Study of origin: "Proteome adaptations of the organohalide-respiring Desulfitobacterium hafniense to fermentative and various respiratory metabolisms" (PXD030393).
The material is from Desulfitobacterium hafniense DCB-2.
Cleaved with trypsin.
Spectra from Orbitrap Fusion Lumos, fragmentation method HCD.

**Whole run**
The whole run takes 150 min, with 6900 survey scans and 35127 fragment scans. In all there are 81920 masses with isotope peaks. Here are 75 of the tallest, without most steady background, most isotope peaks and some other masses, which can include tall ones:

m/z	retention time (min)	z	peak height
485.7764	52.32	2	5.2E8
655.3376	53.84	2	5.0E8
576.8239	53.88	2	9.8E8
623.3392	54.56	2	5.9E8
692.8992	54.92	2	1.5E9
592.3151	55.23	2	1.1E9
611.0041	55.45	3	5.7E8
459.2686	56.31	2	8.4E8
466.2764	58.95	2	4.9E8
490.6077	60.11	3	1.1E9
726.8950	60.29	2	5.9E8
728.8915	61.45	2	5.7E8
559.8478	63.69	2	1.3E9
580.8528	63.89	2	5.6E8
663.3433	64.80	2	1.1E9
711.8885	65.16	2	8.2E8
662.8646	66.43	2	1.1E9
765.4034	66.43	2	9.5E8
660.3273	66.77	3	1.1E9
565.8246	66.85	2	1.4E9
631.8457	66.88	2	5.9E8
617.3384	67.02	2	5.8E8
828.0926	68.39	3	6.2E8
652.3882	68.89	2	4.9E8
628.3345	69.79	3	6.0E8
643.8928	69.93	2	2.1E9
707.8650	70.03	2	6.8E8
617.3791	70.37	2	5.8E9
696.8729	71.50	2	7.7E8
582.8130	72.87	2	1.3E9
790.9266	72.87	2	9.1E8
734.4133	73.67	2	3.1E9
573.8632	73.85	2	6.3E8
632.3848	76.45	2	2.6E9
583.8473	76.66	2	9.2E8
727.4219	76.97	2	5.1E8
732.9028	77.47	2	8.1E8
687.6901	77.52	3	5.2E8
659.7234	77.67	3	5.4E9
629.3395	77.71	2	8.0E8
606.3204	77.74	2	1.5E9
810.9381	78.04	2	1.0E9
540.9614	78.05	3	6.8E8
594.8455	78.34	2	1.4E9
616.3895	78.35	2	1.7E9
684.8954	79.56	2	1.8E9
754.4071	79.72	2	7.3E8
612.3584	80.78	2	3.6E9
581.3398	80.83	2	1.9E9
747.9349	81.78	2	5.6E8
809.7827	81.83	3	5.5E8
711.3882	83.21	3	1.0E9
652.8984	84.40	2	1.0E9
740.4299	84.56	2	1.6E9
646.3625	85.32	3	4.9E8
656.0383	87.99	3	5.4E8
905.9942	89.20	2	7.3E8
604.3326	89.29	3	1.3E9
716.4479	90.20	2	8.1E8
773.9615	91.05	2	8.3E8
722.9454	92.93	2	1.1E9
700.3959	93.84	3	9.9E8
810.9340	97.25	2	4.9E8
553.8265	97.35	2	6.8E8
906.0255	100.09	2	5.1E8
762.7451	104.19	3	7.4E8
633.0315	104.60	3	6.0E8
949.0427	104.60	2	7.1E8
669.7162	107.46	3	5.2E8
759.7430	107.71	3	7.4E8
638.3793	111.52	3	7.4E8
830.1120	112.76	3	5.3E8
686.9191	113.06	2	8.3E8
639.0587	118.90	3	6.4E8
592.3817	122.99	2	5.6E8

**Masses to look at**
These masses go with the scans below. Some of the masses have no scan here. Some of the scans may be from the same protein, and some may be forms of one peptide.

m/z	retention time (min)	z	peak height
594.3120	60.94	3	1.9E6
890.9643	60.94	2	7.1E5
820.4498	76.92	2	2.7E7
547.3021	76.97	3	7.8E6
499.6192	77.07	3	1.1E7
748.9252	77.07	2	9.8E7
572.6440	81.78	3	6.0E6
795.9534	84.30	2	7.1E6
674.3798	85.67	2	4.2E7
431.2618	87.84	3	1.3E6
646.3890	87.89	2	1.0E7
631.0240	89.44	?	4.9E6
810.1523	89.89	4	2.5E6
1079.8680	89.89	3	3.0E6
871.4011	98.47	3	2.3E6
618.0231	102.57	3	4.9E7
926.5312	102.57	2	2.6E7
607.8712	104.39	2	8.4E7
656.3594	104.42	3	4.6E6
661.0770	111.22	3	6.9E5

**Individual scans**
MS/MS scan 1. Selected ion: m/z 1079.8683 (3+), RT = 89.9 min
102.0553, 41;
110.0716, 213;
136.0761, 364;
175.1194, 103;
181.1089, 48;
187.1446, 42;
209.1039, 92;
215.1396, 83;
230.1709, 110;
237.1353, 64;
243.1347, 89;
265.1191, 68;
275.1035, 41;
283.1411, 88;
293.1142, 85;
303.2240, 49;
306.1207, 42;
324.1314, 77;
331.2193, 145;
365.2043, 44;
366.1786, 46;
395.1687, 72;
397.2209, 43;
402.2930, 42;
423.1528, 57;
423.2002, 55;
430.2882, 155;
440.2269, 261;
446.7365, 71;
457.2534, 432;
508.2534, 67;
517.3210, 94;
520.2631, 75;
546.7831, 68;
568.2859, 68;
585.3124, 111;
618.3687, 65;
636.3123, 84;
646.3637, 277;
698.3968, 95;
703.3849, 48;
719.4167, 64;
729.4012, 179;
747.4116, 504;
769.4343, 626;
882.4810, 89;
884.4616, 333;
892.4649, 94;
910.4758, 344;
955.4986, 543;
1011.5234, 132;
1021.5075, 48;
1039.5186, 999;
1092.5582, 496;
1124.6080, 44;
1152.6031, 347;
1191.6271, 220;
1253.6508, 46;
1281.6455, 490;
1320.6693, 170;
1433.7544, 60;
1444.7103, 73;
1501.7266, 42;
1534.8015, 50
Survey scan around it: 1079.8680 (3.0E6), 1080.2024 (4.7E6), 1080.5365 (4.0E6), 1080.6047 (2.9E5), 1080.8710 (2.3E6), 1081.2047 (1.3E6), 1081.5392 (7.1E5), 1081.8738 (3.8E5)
Peptide candidates:
1. (tmt)-TVSETYELEYGSDTLEVHADAIQPGQR [very strong]
Assignments:
102.0553,immonium E
110.0716,immonium H
136.0761,immonium Y
175.1194,y(1)
181.1089,int. HA-CO
187.1446,int. TL-CO
209.1039,int. HA
215.1396,int. TL
230.1709,whole tag
237.1353,int. VH
243.1347,int. EL
265.1191,int. TY
275.1035,int. YE-H2O
283.1411,int. QPG
293.1142,int. YE
303.2240,a(1)
324.1314,int. HAD
331.2193,b(1)
366.1786,int. EVH
395.1687,int. HADA
402.2930,a(2)
423.1528,int. YGSD
423.2002,int. VHAD
430.2882,b(2)
440.2269,y(4)-NH3
457.2534,y(4)
517.3210,b(3)
546.7831,y(10)++
568.2859,y(5)-NH3
585.3124,y(5)
618.3687,a(4)
646.3637,b(4)
698.3968,y(6)
719.4167,a(5)
729.4012,b(5)-H2O
747.4116,b(5)
769.4343,y(7)
882.4810,a(6)
884.4616,y(8)
892.4649,b(6)-H2O
910.4758,b(6)
955.4986,y(9)
1011.5234,a(7)
1021.5075,b(7)-H2O
1039.5186,b(7)
1092.5582,y(10)
1124.6080,a(8)
1152.6031,b(8)
1191.6271,y(11)
1253.6508,a(9)
1281.6455,b(9)
1320.6693,y(12)
1433.7544,y(13)
1444.7103,b(10)
1501.7266,b(11)
1534.8015,y(14)

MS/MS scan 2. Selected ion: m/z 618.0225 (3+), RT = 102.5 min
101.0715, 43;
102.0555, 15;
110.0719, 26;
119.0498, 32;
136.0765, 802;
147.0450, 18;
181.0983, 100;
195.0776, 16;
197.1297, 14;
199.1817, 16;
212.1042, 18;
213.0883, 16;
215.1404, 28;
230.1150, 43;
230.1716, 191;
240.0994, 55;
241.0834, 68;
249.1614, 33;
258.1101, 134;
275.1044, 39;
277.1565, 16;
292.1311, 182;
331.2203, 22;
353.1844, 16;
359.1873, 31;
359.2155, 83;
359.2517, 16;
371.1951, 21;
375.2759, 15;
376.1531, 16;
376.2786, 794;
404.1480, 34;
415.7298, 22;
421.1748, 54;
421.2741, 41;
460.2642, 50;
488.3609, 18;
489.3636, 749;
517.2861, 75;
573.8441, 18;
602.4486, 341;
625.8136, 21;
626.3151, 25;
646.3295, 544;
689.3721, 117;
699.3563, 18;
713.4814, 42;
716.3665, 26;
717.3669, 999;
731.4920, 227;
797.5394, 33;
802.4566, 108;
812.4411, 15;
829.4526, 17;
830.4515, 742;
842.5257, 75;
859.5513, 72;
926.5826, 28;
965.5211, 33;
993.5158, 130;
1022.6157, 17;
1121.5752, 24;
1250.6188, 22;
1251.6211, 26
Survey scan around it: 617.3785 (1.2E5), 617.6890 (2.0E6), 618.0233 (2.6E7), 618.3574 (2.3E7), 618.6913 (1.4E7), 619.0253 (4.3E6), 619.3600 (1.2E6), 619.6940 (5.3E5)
Peptide candidates:
1. (tmt)-ETGEALYQELLK(tmt) [very strong]
Assignments:
101.0715,immonium Q
102.0555,immonium E
136.0765,immonium Y
230.1150,int. QE-CO
230.1716,whole tag
240.0994,int. QE-H2O
249.1614,int. LY-CO
258.1101,int. QE
277.1565,int. LY
292.1311,int. YQ
331.2203,a(1)
353.1844,int. QEL-H2O
359.2155,b(1)
359.2517,y(1)-NH3
371.1951,int. QEL
376.2786,y(1)
421.1748,int. YQE
421.2741,y(5)-H2O++
460.2642,b(2)
489.3636,y(2)
517.2861,b(3)
602.4486,y(3)
646.3295,b(4)
689.3721,a(5)
699.3563,b(5)-H2O
713.4814,y(4)-H2O
717.3669,b(5)
731.4920,y(4)
802.4566,a(6)
812.4411,b(6)-H2O
830.4515,b(6)
842.5257,y(5)-NH3
859.5513,y(5)
965.5211,a(7)
993.5158,b(7)
1022.6157,y(6)
1121.5752,b(8)
1250.6188,b(9)
1251.6211,b(9) iso1

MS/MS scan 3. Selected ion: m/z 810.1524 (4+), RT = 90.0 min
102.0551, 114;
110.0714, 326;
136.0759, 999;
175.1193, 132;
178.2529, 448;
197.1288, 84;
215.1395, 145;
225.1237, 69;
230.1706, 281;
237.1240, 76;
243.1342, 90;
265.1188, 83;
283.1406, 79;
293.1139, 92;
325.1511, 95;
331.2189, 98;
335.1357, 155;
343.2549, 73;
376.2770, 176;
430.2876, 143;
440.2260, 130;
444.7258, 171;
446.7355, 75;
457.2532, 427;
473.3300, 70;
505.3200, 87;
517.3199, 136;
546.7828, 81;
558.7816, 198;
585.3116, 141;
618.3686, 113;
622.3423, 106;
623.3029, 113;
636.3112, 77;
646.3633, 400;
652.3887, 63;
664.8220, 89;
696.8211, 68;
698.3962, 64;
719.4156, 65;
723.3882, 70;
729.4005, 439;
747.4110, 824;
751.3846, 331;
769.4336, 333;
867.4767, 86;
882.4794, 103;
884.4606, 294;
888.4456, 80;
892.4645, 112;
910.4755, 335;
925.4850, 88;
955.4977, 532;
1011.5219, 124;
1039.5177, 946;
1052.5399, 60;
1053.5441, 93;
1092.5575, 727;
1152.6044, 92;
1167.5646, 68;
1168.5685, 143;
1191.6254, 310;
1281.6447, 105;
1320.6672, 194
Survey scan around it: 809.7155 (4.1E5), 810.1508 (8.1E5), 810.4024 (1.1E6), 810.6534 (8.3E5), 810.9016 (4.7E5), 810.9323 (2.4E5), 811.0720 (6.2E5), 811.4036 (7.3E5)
The same neutral mass as scan 1, at another charge and at about the same time. Recurring here: scan 1's y(6), y(7), y(8), y(9), y(10), y(10)++, y(11) and y(12).
Peptide candidates:
1. (tmt)-TVSETYELEYGSDTLEVHADAIQPGQR [very strong]
Assignments:
102.0551,immonium E
110.0714,immonium H
136.0759,immonium Y
175.1193,y(1)
197.1288,int. TL-H2O
215.1395,int. TL
225.1237,int. EL-H2O
230.1706,whole tag
237.1240,int. TY-CO
243.1342,int. EL
265.1188,int. TY
283.1406,int. QPG
293.1139,int. YE
331.2189,b(1)
430.2876,b(2)
440.2260,y(4)-NH3
457.2532,y(4)
517.3199,b(3)
546.7828,y(10)++
585.3116,y(5)
618.3686,a(4)
646.3633,b(4)
698.3962,y(6)
719.4156,a(5)
729.4005,b(5)-H2O
747.4110,b(5)
769.4336,y(7)
882.4794,a(6)
884.4606,y(8)
888.4456,y(17)-H2O++
892.4645,b(6)-H2O
910.4755,b(6)
955.4977,y(9)
1011.5219,a(7)
1039.5177,b(7)
1092.5575,y(10)
1152.6044,b(8)
1168.5685,b(19)-H2O++
1191.6254,y(11)
1281.6447,b(9)
1320.6672,y(12)

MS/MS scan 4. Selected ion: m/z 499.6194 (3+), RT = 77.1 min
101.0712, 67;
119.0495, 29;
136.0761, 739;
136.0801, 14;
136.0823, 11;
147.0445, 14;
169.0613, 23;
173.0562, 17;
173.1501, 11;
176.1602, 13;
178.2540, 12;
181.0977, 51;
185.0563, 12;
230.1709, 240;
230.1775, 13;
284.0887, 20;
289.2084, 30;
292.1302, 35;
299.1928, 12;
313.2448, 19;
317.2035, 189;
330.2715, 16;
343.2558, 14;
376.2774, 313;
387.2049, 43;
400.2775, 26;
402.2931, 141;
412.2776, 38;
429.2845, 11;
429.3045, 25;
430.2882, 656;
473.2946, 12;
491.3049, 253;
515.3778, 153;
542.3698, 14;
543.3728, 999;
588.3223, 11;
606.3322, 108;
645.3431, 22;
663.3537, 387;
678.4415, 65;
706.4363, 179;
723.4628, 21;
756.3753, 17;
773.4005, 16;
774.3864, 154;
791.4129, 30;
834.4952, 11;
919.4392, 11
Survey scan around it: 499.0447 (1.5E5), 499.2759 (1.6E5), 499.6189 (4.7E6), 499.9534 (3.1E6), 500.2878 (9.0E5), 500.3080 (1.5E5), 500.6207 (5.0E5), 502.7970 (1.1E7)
Peptide candidates:
1. (tmt)-SLLYQGDDK(tmt) [very strong]
Assignments:
101.0712,immonium Q
136.0761,immonium Y
173.0562,int. GD
230.1709,whole tag
289.2084,a(1)
292.1302,int. YQ
317.2035,b(1)
376.2774,y(1)
387.2049,y(5)-H2O++
402.2931,a(2)
412.2776,b(2)-H2O
430.2882,b(2)
473.2946,y(2)-H2O
491.3049,y(2)
515.3778,a(3)
543.3728,b(3)
588.3223,y(3)-H2O
606.3322,y(3)
645.3431,y(4)-H2O
663.3537,y(4)
678.4415,a(4)
706.4363,b(4)
773.4005,y(5)-H2O
774.3864,y(5)-NH3
791.4129,y(5)
834.4952,b(5)

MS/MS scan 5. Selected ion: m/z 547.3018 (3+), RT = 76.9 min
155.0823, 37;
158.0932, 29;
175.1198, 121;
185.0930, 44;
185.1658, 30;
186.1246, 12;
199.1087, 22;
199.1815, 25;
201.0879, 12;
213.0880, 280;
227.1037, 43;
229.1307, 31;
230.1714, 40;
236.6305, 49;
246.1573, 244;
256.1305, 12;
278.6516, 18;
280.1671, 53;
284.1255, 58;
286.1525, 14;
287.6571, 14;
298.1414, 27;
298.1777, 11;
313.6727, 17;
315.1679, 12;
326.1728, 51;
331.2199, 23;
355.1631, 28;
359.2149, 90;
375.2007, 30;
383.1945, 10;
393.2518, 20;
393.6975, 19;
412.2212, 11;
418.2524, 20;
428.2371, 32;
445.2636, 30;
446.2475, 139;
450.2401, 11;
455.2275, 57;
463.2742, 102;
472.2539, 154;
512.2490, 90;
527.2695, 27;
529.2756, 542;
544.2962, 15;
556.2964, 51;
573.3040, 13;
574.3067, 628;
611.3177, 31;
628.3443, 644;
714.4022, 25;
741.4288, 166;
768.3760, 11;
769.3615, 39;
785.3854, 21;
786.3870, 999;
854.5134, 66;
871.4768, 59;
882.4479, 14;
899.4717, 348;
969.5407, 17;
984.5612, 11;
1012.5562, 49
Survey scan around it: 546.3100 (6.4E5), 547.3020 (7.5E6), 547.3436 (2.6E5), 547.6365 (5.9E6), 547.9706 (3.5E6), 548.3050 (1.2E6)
Peptide candidates:
1. (tmt)-ESQPDLIVGPEAR [very strong]
Assignments:
155.0823,int. GP
158.0932,y(1)-NH3
175.1198,y(1)
185.0930,int. PD-CO
199.1087,int. PE-CO
201.0879,int. EA
213.0880,int. PD
227.1037,int. PE
229.1307,y(2)-NH3
230.1714,whole tag
236.6305,y(4)++
246.1573,y(2)
284.1255,int. GPE
298.1414,int. PEA
326.1728,int. PDL
331.2199,a(1)
355.1631,int. GPEA
359.2149,b(1)
375.2007,y(3)
383.1945,int. VGPE
418.2524,a(2)
428.2371,b(2)-H2O
446.2475,b(2)
455.2275,y(4)-NH3
472.2539,y(4)
512.2490,y(5)-NH3
529.2756,y(5)
556.2964,b(3)-H2O
574.3067,b(3)
611.3177,y(6)-NH3
628.3443,y(6)
741.4288,y(7)
768.3760,b(5)-H2O
769.3615,b(5)-NH3
786.3870,b(5)
854.5134,y(8)
871.4768,a(6)
882.4479,b(6)-NH3
899.4717,b(6)
969.5407,y(9)
984.5612,a(7)
1012.5562,b(7)

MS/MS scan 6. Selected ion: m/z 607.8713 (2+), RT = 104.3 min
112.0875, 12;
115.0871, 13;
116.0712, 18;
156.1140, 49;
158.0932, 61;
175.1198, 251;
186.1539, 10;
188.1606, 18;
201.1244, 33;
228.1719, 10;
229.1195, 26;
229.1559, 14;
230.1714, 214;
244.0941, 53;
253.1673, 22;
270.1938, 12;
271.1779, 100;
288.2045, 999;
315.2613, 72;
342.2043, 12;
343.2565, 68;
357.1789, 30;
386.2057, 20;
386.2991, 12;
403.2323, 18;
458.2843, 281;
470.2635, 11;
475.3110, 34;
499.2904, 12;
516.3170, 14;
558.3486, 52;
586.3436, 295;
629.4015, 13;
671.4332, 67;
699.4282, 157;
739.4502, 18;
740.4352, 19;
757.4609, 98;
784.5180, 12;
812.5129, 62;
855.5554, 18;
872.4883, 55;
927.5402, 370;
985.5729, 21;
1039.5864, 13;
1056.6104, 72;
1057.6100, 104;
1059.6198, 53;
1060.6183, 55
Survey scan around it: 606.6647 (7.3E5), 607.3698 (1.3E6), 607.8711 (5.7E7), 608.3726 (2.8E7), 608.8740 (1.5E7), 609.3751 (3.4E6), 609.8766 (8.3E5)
Peptide candidates:
1. (tmt)-IDQILDLR [very strong]
Assignments:
112.0875,immonium R-NH3
158.0932,y(1)-NH3
175.1198,y(1)
201.1244,int. LD-CO
229.1195,int. LD
230.1714,whole tag
244.0941,int. DQ
270.1938,y(2)-H2O
271.1779,y(2)-NH3
288.2045,y(2)
315.2613,a(1)
342.2043,int. ILD
343.2565,b(1)
357.1789,int. DQI
386.2057,y(3)-NH3
403.2323,y(3)
458.2843,b(2)
470.2635,int. DQIL
499.2904,y(4)-NH3
516.3170,y(4)
558.3486,a(3)
586.3436,b(3)
629.4015,y(5)
671.4332,a(4)
699.4282,b(4)
739.4502,y(6)-H2O
740.4352,y(6)-NH3
757.4609,y(6)
784.5180,a(5)
812.5129,b(5)
872.4883,y(7)
927.5402,b(6)

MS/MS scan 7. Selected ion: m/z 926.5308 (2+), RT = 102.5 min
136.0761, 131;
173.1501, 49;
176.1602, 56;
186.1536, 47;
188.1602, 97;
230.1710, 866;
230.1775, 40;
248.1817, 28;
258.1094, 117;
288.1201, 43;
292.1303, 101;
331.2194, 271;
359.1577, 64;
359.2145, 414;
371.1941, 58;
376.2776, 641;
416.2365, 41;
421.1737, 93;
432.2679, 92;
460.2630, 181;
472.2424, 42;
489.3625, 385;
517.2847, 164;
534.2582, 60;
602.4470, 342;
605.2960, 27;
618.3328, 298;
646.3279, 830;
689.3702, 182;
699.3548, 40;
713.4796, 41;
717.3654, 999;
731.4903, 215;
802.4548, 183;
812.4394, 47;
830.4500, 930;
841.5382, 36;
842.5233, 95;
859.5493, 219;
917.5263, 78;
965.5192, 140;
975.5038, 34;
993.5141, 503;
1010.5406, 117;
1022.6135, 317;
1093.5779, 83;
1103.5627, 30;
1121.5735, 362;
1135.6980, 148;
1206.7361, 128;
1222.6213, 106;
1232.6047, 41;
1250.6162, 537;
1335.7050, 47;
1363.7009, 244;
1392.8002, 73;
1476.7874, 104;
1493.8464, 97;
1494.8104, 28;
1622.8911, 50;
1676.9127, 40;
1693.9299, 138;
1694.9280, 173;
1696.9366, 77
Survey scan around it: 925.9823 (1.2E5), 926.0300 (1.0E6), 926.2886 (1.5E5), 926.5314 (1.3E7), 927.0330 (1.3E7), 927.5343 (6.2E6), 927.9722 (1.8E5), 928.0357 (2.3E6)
The same neutral mass as scan 2, in a different charge state and at about the same time. The peaks in common include that scan's b(8), b(9), y(1), y(2), y(3), y(4), y(5) and y(6).
Peptide candidates:
1. (tmt)-ETGEALYQELLK(tmt) [very strong]
Assignments:
136.0761,immonium Y
230.1710,whole tag
258.1094,int. QE
288.1201,int. TGE
292.1303,int. YQ
331.2194,a(1)
359.1577,int. TGEA
359.2145,b(1)
371.1941,int. QEL
376.2776,y(1)
421.1737,int. YQE
432.2679,a(2)
460.2630,b(2)
489.3625,y(2)
517.2847,b(3)
534.2582,int. LYQE
602.4470,y(3)
618.3328,a(4)
646.3279,b(4)
689.3702,a(5)
699.3548,b(5)-H2O
713.4796,y(4)-H2O
717.3654,b(5)
731.4903,y(4)
802.4548,a(6)
812.4394,b(6)-H2O
830.4500,b(6)
841.5382,y(5)-H2O
842.5233,y(5)-NH3
859.5493,y(5)
917.5263,precursor-H2O++
965.5192,a(7)
975.5038,b(7)-H2O
993.5141,b(7)
1022.6135,y(6)
1093.5779,a(8)
1103.5627,b(8)-H2O
1121.5735,b(8)
1135.6980,y(7)
1206.7361,y(8)
1222.6213,a(9)
1232.6047,b(9)-H2O
1250.6162,b(9)
1335.7050,a(10)
1363.7009,b(10)
1392.8002,y(10)
1476.7874,b(11)
1493.8464,y(11)

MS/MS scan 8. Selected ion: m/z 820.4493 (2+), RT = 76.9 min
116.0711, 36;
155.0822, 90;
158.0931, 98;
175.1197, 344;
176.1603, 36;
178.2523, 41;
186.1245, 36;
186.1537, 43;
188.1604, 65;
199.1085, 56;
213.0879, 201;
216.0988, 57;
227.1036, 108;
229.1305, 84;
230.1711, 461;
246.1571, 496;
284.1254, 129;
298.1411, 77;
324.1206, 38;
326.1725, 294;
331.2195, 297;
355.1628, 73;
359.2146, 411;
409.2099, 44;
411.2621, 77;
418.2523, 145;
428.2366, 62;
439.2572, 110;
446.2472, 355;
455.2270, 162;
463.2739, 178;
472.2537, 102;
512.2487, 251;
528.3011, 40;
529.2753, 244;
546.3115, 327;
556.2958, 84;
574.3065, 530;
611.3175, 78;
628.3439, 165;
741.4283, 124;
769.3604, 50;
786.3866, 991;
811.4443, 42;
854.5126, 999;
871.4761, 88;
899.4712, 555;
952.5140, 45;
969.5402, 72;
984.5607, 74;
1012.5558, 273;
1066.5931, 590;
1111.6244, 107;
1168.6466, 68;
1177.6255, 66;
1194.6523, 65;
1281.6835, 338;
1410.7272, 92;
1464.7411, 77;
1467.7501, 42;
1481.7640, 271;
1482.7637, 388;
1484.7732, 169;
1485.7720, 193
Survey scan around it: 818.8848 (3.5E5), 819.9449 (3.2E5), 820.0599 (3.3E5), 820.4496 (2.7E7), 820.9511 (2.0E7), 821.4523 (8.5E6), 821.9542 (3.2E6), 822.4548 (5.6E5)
The same neutral mass as scan 5, at another charge and at about the same time. Recurring here: that scan's y(1), y(2), y(4), y(5), y(6), y(7), y(8) and y(9).
Peptide candidates:
1. (tmt)-ESQPDLIVGPEAR [very strong]
Assignments:
155.0822,int. GP
158.0931,y(1)-NH3
175.1197,y(1)
199.1085,int. PE-CO
213.0879,int. PD
216.0988,int. SQ
227.1036,int. PE
229.1305,y(2)-NH3
230.1711,whole tag
246.1571,y(2)
284.1254,int. GPE
298.1411,int. PEA
326.1725,int. PDL
331.2195,a(1)
355.1628,int. GPEA
359.2146,b(1)
418.2523,a(2)
428.2366,b(2)-H2O
439.2572,int. PDLI
446.2472,b(2)
455.2270,y(4)-NH3
472.2537,y(4)
512.2487,y(5)-NH3
529.2753,y(5)
546.3115,a(3)
556.2958,b(3)-H2O
574.3065,b(3)
611.3175,y(6)-NH3
628.3439,y(6)
741.4283,y(7)
769.3604,b(5)-NH3
786.3866,b(5)
811.4443,precursor-H2O++
854.5126,y(8)
871.4761,a(6)
899.4712,b(6)
952.5140,y(9)-NH3
969.5402,y(9)
984.5607,a(7)
1012.5558,b(7)
1066.5931,y(10)
1111.6244,b(8)
1168.6466,b(9)
1177.6255,y(11)-NH3
1194.6523,y(11)
1281.6835,y(12)

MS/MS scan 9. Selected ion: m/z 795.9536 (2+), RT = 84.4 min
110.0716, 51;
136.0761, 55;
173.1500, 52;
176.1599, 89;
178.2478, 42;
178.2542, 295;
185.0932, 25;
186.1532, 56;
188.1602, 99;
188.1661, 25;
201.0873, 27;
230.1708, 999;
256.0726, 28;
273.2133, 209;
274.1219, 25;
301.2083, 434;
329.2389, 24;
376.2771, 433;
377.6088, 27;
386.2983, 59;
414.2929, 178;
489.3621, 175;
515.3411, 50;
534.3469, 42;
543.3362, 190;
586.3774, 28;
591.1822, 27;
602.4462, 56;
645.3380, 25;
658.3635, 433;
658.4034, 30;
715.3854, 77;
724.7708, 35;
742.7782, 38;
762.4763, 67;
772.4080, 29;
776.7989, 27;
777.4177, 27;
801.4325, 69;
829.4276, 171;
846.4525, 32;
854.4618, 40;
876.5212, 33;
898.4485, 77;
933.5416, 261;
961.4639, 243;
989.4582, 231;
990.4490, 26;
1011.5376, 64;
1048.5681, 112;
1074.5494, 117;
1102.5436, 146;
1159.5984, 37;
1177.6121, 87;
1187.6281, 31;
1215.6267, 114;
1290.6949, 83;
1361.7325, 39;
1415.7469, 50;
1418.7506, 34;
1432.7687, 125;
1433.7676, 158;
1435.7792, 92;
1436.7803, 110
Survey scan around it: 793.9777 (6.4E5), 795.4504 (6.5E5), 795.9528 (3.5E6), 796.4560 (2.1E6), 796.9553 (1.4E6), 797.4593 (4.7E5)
Peptide candidates:
1. (tmt)-ALEDGNC(cam)LLK(tmt) [very strong]
Assignments:
230.1708,whole tag
273.2133,a(1)
274.1219,int. C(cam)L
301.2083,b(1)
376.2771,y(1)
386.2983,a(2)
414.2929,b(2)
489.3621,y(2)
515.3411,a(3)
543.3362,b(3)
602.4462,y(3)
658.3635,b(4)
715.3854,b(5)
762.4763,y(4)
801.4325,a(6)
829.4276,b(6)
876.5212,y(5)
933.5416,y(6)
961.4639,a(7)
989.4582,b(7)
1048.5681,y(7)
1074.5494,a(8)
1102.5436,b(8)
1159.5984,y(8)-H2O
1177.6121,y(8)
1187.6281,a(9)
1215.6267,b(9)
1290.6949,y(9)

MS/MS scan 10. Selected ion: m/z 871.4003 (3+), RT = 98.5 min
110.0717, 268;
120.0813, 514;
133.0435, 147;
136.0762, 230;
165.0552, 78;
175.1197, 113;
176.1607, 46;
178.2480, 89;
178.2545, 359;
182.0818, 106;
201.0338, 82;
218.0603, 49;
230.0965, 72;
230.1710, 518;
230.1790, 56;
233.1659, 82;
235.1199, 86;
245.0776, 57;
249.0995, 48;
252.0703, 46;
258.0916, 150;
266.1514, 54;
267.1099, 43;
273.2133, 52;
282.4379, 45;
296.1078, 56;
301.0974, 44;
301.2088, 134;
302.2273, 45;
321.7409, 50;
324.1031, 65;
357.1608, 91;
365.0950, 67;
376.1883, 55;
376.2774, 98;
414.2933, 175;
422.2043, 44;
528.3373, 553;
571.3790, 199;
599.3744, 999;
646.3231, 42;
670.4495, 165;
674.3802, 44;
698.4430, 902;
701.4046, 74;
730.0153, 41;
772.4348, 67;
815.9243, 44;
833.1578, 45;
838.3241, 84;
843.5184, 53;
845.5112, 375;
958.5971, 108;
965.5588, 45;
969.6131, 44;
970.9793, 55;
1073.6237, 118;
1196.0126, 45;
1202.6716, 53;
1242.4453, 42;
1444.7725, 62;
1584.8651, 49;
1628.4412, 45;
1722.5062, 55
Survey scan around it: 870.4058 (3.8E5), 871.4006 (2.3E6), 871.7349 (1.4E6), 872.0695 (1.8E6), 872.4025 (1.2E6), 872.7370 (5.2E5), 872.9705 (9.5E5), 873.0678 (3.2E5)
Peptide candidates:
1. (tmt)-ALNAVFLDENGAEHPC(cam)VM(ox)GC(cam)Y [moderate]
2. (tmt)-ALNAVFLDENGAEH(ox)PC(cam)VMGC(cam)Y [very weak]
3. (tmt)-ALNAVFLDENGAEHP(ox)C(cam)VMGC(cam)Y [very weak]
Assignments under the best match:
110.0717,immonium H
120.0813,immonium F
133.0435,immonium C(cam)
136.0762,immonium Y
182.0818,y(1)
218.0603,int. GC(cam)
230.0965,int. PC(cam)-CO
230.1710,whole tag
235.1199,int. HP
245.0776,int. DE
249.0995,int. EH-H2O
258.0916,int. PC(cam)
267.1099,int. EH
273.2133,a(1)
301.2088,b(1)
324.1031,y(2)-H2O
357.1608,int. PC(cam)V
365.0950,int. M(ox)GC(cam)
376.1883,int. FLD
414.2933,b(2)
528.3373,b(3)
571.3790,a(4)
599.3744,b(4)
670.4495,a(5)
698.4430,b(5)
838.3241,y(7)-CH4SO
845.5112,b(6)
958.5971,b(7)
1073.6237,b(8)
1202.6716,b(9)
1444.7725,b(12)

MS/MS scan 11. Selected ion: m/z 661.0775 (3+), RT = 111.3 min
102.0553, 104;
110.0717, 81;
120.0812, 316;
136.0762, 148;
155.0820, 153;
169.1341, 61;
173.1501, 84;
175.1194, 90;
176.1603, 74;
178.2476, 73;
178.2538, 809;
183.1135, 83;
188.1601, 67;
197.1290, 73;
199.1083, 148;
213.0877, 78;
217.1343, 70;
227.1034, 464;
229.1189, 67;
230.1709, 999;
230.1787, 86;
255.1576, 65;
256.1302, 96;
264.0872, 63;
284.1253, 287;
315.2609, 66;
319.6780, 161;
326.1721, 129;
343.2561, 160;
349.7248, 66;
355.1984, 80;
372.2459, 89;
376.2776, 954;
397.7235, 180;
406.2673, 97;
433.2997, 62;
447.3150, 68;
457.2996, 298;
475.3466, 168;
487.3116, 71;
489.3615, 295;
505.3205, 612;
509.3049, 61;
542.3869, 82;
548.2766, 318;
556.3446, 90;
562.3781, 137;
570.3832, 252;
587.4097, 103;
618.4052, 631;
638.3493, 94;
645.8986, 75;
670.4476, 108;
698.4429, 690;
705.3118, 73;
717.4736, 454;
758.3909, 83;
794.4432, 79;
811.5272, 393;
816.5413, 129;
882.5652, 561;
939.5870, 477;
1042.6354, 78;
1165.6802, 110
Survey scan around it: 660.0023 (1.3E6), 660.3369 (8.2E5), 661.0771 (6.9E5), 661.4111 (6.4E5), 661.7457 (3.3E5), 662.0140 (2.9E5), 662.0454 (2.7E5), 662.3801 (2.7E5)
Peptide candidates:
1. (tmt)-INLQLAGPEVVLEK(tmt) [very strong]
Assignments:
102.0553,immonium E
155.0820,int. GP
199.1083,int. PE-CO
227.1034,int. PE
229.1189,int. EV
230.1709,whole tag
284.1253,int. GPE
315.2609,a(1)
326.1721,int. PEV
343.2561,b(1)
376.2776,y(1)
457.2996,b(2)
487.3116,y(2)-H2O
505.3205,y(2)
542.3869,a(3)
570.3832,b(3)
618.4052,y(3)
670.4476,a(4)
698.4429,b(4)
717.4736,y(4)
811.5272,b(5)
816.5413,y(5)
882.5652,b(6)
939.5870,b(7)
1042.6354,y(7)
1165.6802,b(9)

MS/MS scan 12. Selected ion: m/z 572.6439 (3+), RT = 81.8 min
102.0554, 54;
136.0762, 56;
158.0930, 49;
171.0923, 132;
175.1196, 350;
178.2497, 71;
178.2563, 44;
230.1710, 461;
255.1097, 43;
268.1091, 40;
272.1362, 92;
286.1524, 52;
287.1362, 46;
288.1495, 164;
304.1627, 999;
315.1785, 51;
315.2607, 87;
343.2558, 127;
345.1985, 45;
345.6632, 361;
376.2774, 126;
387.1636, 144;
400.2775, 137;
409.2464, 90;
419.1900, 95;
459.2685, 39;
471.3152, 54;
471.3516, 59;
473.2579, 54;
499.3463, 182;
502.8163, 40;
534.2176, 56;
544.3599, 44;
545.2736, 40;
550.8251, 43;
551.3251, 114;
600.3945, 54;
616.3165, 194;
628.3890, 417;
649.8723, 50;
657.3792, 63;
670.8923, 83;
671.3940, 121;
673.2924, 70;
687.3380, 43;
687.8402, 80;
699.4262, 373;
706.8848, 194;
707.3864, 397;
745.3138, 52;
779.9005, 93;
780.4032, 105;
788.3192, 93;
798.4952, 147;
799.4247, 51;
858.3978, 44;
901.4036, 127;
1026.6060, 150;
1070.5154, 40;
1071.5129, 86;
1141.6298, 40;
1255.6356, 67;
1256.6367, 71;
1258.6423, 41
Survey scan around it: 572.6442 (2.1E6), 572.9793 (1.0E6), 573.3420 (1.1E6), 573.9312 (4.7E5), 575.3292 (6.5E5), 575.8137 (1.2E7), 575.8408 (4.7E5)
Peptide candidates:
1. (tmt)-LGVEAVLDDRDER [very strong]
Assignments:
102.0554,immonium E
158.0930,y(1)-NH3
175.1196,y(1)
230.1710,whole tag
272.1362,int. DR
286.1524,y(2)-H2O
287.1362,y(2)-NH3
288.1495,y(4)++
304.1627,y(2)
315.2607,a(1)
343.2558,b(1)
345.6632,y(5)++
387.1636,int. DDR
400.2775,b(2)
419.1900,y(3)
471.3516,a(3)
499.3463,b(3)
600.3945,a(4)
628.3890,b(4)
673.2924,y(5)-NH3
687.3380,y(12)++
699.4262,b(5)
706.8848,b(11)++
788.3192,y(6)-NH3
798.4952,b(6)
901.4036,y(7)-NH3
1026.6060,b(8)
1071.5129,y(9)-NH3
1141.6298,b(9)

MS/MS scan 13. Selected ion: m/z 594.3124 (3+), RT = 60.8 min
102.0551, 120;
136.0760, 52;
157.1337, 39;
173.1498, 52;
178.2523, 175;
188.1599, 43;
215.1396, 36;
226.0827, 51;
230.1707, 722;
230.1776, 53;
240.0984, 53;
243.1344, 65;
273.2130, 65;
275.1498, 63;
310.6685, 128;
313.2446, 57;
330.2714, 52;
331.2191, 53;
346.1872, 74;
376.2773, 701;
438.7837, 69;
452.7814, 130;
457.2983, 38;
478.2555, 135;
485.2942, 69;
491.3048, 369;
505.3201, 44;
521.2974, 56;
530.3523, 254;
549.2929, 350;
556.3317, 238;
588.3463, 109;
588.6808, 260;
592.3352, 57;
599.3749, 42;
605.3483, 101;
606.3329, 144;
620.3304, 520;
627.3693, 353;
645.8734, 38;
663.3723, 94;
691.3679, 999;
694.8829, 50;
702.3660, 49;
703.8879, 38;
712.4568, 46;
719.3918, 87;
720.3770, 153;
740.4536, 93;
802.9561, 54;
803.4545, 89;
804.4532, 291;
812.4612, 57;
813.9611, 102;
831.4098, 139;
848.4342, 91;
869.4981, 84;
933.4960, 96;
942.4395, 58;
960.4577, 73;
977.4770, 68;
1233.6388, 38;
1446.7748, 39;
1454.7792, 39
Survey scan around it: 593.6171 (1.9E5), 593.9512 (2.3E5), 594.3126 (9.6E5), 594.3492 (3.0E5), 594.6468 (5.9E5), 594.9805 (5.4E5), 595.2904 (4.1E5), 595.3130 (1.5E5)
Peptide candidates:
1. (tmt)-TM(ox)AAAIEQNN(deam)DK(tmt) [strong]
2. (tmt)-TM(ox)AAAIEQN(deam)NDK(tmt) [very weak]
Assignments under the best match:
102.0551,immonium E
215.1396,int. IE-CO
230.1707,whole tag
243.1344,int. IE
331.2191,b(1)
376.2773,y(1)
478.2555,b(2)
485.2942,b(3)-CH4SO
491.3048,y(2)
521.2974,a(3)
549.2929,b(3)
556.3317,b(4)-CH4SO
592.3352,a(4)
606.3329,y(3)
620.3304,b(4)
627.3693,b(5)-CH4SO
663.3723,a(5)
691.3679,b(5)
702.3660,y(4)-H2O
720.3770,y(4)
740.4536,b(6)-CH4SO
804.4532,b(6)
831.4098,y(5)-NH3
848.4342,y(5)
869.4981,b(7)-CH4SO
933.4960,b(7)
960.4577,y(6)-NH3
977.4770,y(6)

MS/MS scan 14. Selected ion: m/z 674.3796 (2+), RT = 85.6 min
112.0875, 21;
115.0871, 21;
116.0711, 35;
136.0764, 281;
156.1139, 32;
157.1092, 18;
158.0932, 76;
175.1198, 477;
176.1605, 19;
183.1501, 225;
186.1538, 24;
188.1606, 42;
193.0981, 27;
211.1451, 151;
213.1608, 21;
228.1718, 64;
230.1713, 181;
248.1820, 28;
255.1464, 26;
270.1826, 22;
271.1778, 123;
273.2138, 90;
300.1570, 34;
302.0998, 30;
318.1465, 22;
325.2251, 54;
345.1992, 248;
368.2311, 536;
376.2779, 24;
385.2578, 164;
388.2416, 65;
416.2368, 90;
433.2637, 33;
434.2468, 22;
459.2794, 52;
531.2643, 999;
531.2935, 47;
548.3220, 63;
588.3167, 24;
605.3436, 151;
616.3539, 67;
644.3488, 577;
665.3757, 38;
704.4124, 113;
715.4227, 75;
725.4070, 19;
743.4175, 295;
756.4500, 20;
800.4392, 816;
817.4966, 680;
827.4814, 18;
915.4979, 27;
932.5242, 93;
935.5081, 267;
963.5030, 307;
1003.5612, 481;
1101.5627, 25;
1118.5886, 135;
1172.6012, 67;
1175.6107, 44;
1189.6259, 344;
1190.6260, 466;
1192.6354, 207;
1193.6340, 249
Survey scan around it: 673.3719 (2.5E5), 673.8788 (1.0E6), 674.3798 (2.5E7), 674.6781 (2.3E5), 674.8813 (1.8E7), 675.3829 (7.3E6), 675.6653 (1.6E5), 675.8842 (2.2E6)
Peptide candidates:
1. (tmt)-DADLVGYPLR [very strong]
Assignments:
112.0875,immonium R-NH3
136.0764,immonium Y
157.1092,y(1)-H2O
158.0932,y(1)-NH3
175.1198,y(1)
183.1501,int. PL-CO
211.1451,int. PL
213.1608,int. LV
230.1713,whole tag
270.1826,int. LVG
271.1778,y(2)-NH3
300.1570,int. ADL
318.1465,int. GYP
345.1992,b(1)
368.2311,y(3)-NH3
385.2578,y(3)
388.2416,a(2)
416.2368,b(2)
531.2643,b(3)
531.2935,y(4)-NH3
548.3220,y(4)
588.3167,y(5)-NH3
605.3436,y(5)
616.3539,a(4)
644.3488,b(4)
665.3757,precursor-H2O++
704.4124,y(6)
715.4227,a(5)
725.4070,b(5)-H2O
743.4175,b(5)
800.4392,b(6)
817.4966,y(7)
915.4979,y(8)-NH3
932.5242,y(8)
935.5081,a(7)
963.5030,b(7)
1003.5612,y(9)

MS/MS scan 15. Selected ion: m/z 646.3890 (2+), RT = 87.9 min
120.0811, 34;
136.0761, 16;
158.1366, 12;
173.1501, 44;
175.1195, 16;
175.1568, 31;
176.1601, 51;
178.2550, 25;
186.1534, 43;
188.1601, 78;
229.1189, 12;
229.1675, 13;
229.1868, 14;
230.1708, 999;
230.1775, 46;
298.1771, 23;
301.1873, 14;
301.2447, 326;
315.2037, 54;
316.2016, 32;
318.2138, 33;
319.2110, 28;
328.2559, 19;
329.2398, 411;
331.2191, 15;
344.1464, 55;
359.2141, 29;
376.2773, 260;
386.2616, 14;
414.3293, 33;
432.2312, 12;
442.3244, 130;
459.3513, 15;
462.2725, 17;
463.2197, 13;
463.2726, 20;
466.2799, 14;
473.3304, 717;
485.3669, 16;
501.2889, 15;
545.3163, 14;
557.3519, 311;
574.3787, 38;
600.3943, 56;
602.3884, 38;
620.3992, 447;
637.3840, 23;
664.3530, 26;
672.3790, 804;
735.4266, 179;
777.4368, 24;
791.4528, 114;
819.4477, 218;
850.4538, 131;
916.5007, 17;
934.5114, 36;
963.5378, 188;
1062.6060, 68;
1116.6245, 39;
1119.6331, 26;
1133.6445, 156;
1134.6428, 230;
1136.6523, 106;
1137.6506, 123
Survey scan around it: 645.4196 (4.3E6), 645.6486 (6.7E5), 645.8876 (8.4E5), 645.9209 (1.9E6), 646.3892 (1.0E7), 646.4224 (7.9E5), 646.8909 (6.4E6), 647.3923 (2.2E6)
Peptide candidates:
1. (tmt)-VIDDFPK(tmt) [very strong]
Assignments:
120.0811,immonium F
229.1189,int. ID
230.1708,whole tag
301.2447,a(1)
329.2398,b(1)
344.1464,int. IDD
359.2141,y(4)-H2O++
376.2773,y(1)
414.3293,a(2)
442.3244,b(2)
473.3304,y(2)
557.3519,b(3)
602.3884,y(3)-H2O
620.3992,y(3)
637.3840,precursor-H2O++
672.3790,b(4)
735.4266,y(4)
791.4528,a(5)
819.4477,b(5)
850.4538,y(5)
916.5007,b(6)
963.5378,y(6)

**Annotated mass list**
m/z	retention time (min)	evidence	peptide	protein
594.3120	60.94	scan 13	(tmt)-TM(ox)AAAIEQNN(deam)DK(tmt) (site uncertain)	proS
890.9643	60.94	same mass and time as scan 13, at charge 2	(tmt)-TM(ox)AAAIEQNN(deam)DK(tmt) (site uncertain)	proS
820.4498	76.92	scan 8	(tmt)-ESQPDLIVGPEAR	apt
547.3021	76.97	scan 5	(tmt)-ESQPDLIVGPEAR	apt
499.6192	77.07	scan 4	(tmt)-SLLYQGDDK(tmt)	proS
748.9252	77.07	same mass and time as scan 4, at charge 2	(tmt)-SLLYQGDDK(tmt)	proS
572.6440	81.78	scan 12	(tmt)-LGVEAVLDDRDER	proS
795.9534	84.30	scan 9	(tmt)-ALEDGNC(cam)LLK(tmt)	phosphoribosylaminoimidazolesuccinocarboxamide synthase (B8FWX6)
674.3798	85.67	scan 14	(tmt)-DADLVGYPLR	proS
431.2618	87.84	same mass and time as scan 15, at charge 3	(tmt)-VIDDFPK(tmt)	apt
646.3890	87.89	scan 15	(tmt)-VIDDFPK(tmt)	apt
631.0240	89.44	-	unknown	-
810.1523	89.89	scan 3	(tmt)-TVSETYELEYGSDTLEVHADAIQPGQR	apt
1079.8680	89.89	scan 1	(tmt)-TVSETYELEYGSDTLEVHADAIQPGQR	apt
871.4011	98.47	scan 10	(tmt)-ALNAVFLDENGAEHPC(cam)VM(ox)GC(cam)Y (site uncertain)	proS
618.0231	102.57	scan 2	(tmt)-ETGEALYQELLK(tmt)	proS
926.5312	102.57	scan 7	(tmt)-ETGEALYQELLK(tmt)	proS
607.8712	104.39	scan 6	(tmt)-IDQILDLR	proS
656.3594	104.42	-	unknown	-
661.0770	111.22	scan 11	(tmt)-INLQLAGPEVVLEK(tmt)	proS

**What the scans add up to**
- Scans 1, 3, 5, 8 and 15: 3 peptides of Adenine phosphoribosyltransferase (apt, B8FQU0). These scans cover residues 9-15, 46-58 and 87-113 of its 170 residues.
- Scans 2, 4, 6, 7, 10, 11, 12, 13 and 14: 8 peptides of Proline--tRNA ligase (proS, B8FR28). These scans cover residues 281-289, 314-327, 380-387, 423-443, 450-461, 489-513 and 520-529 of its 575 residues.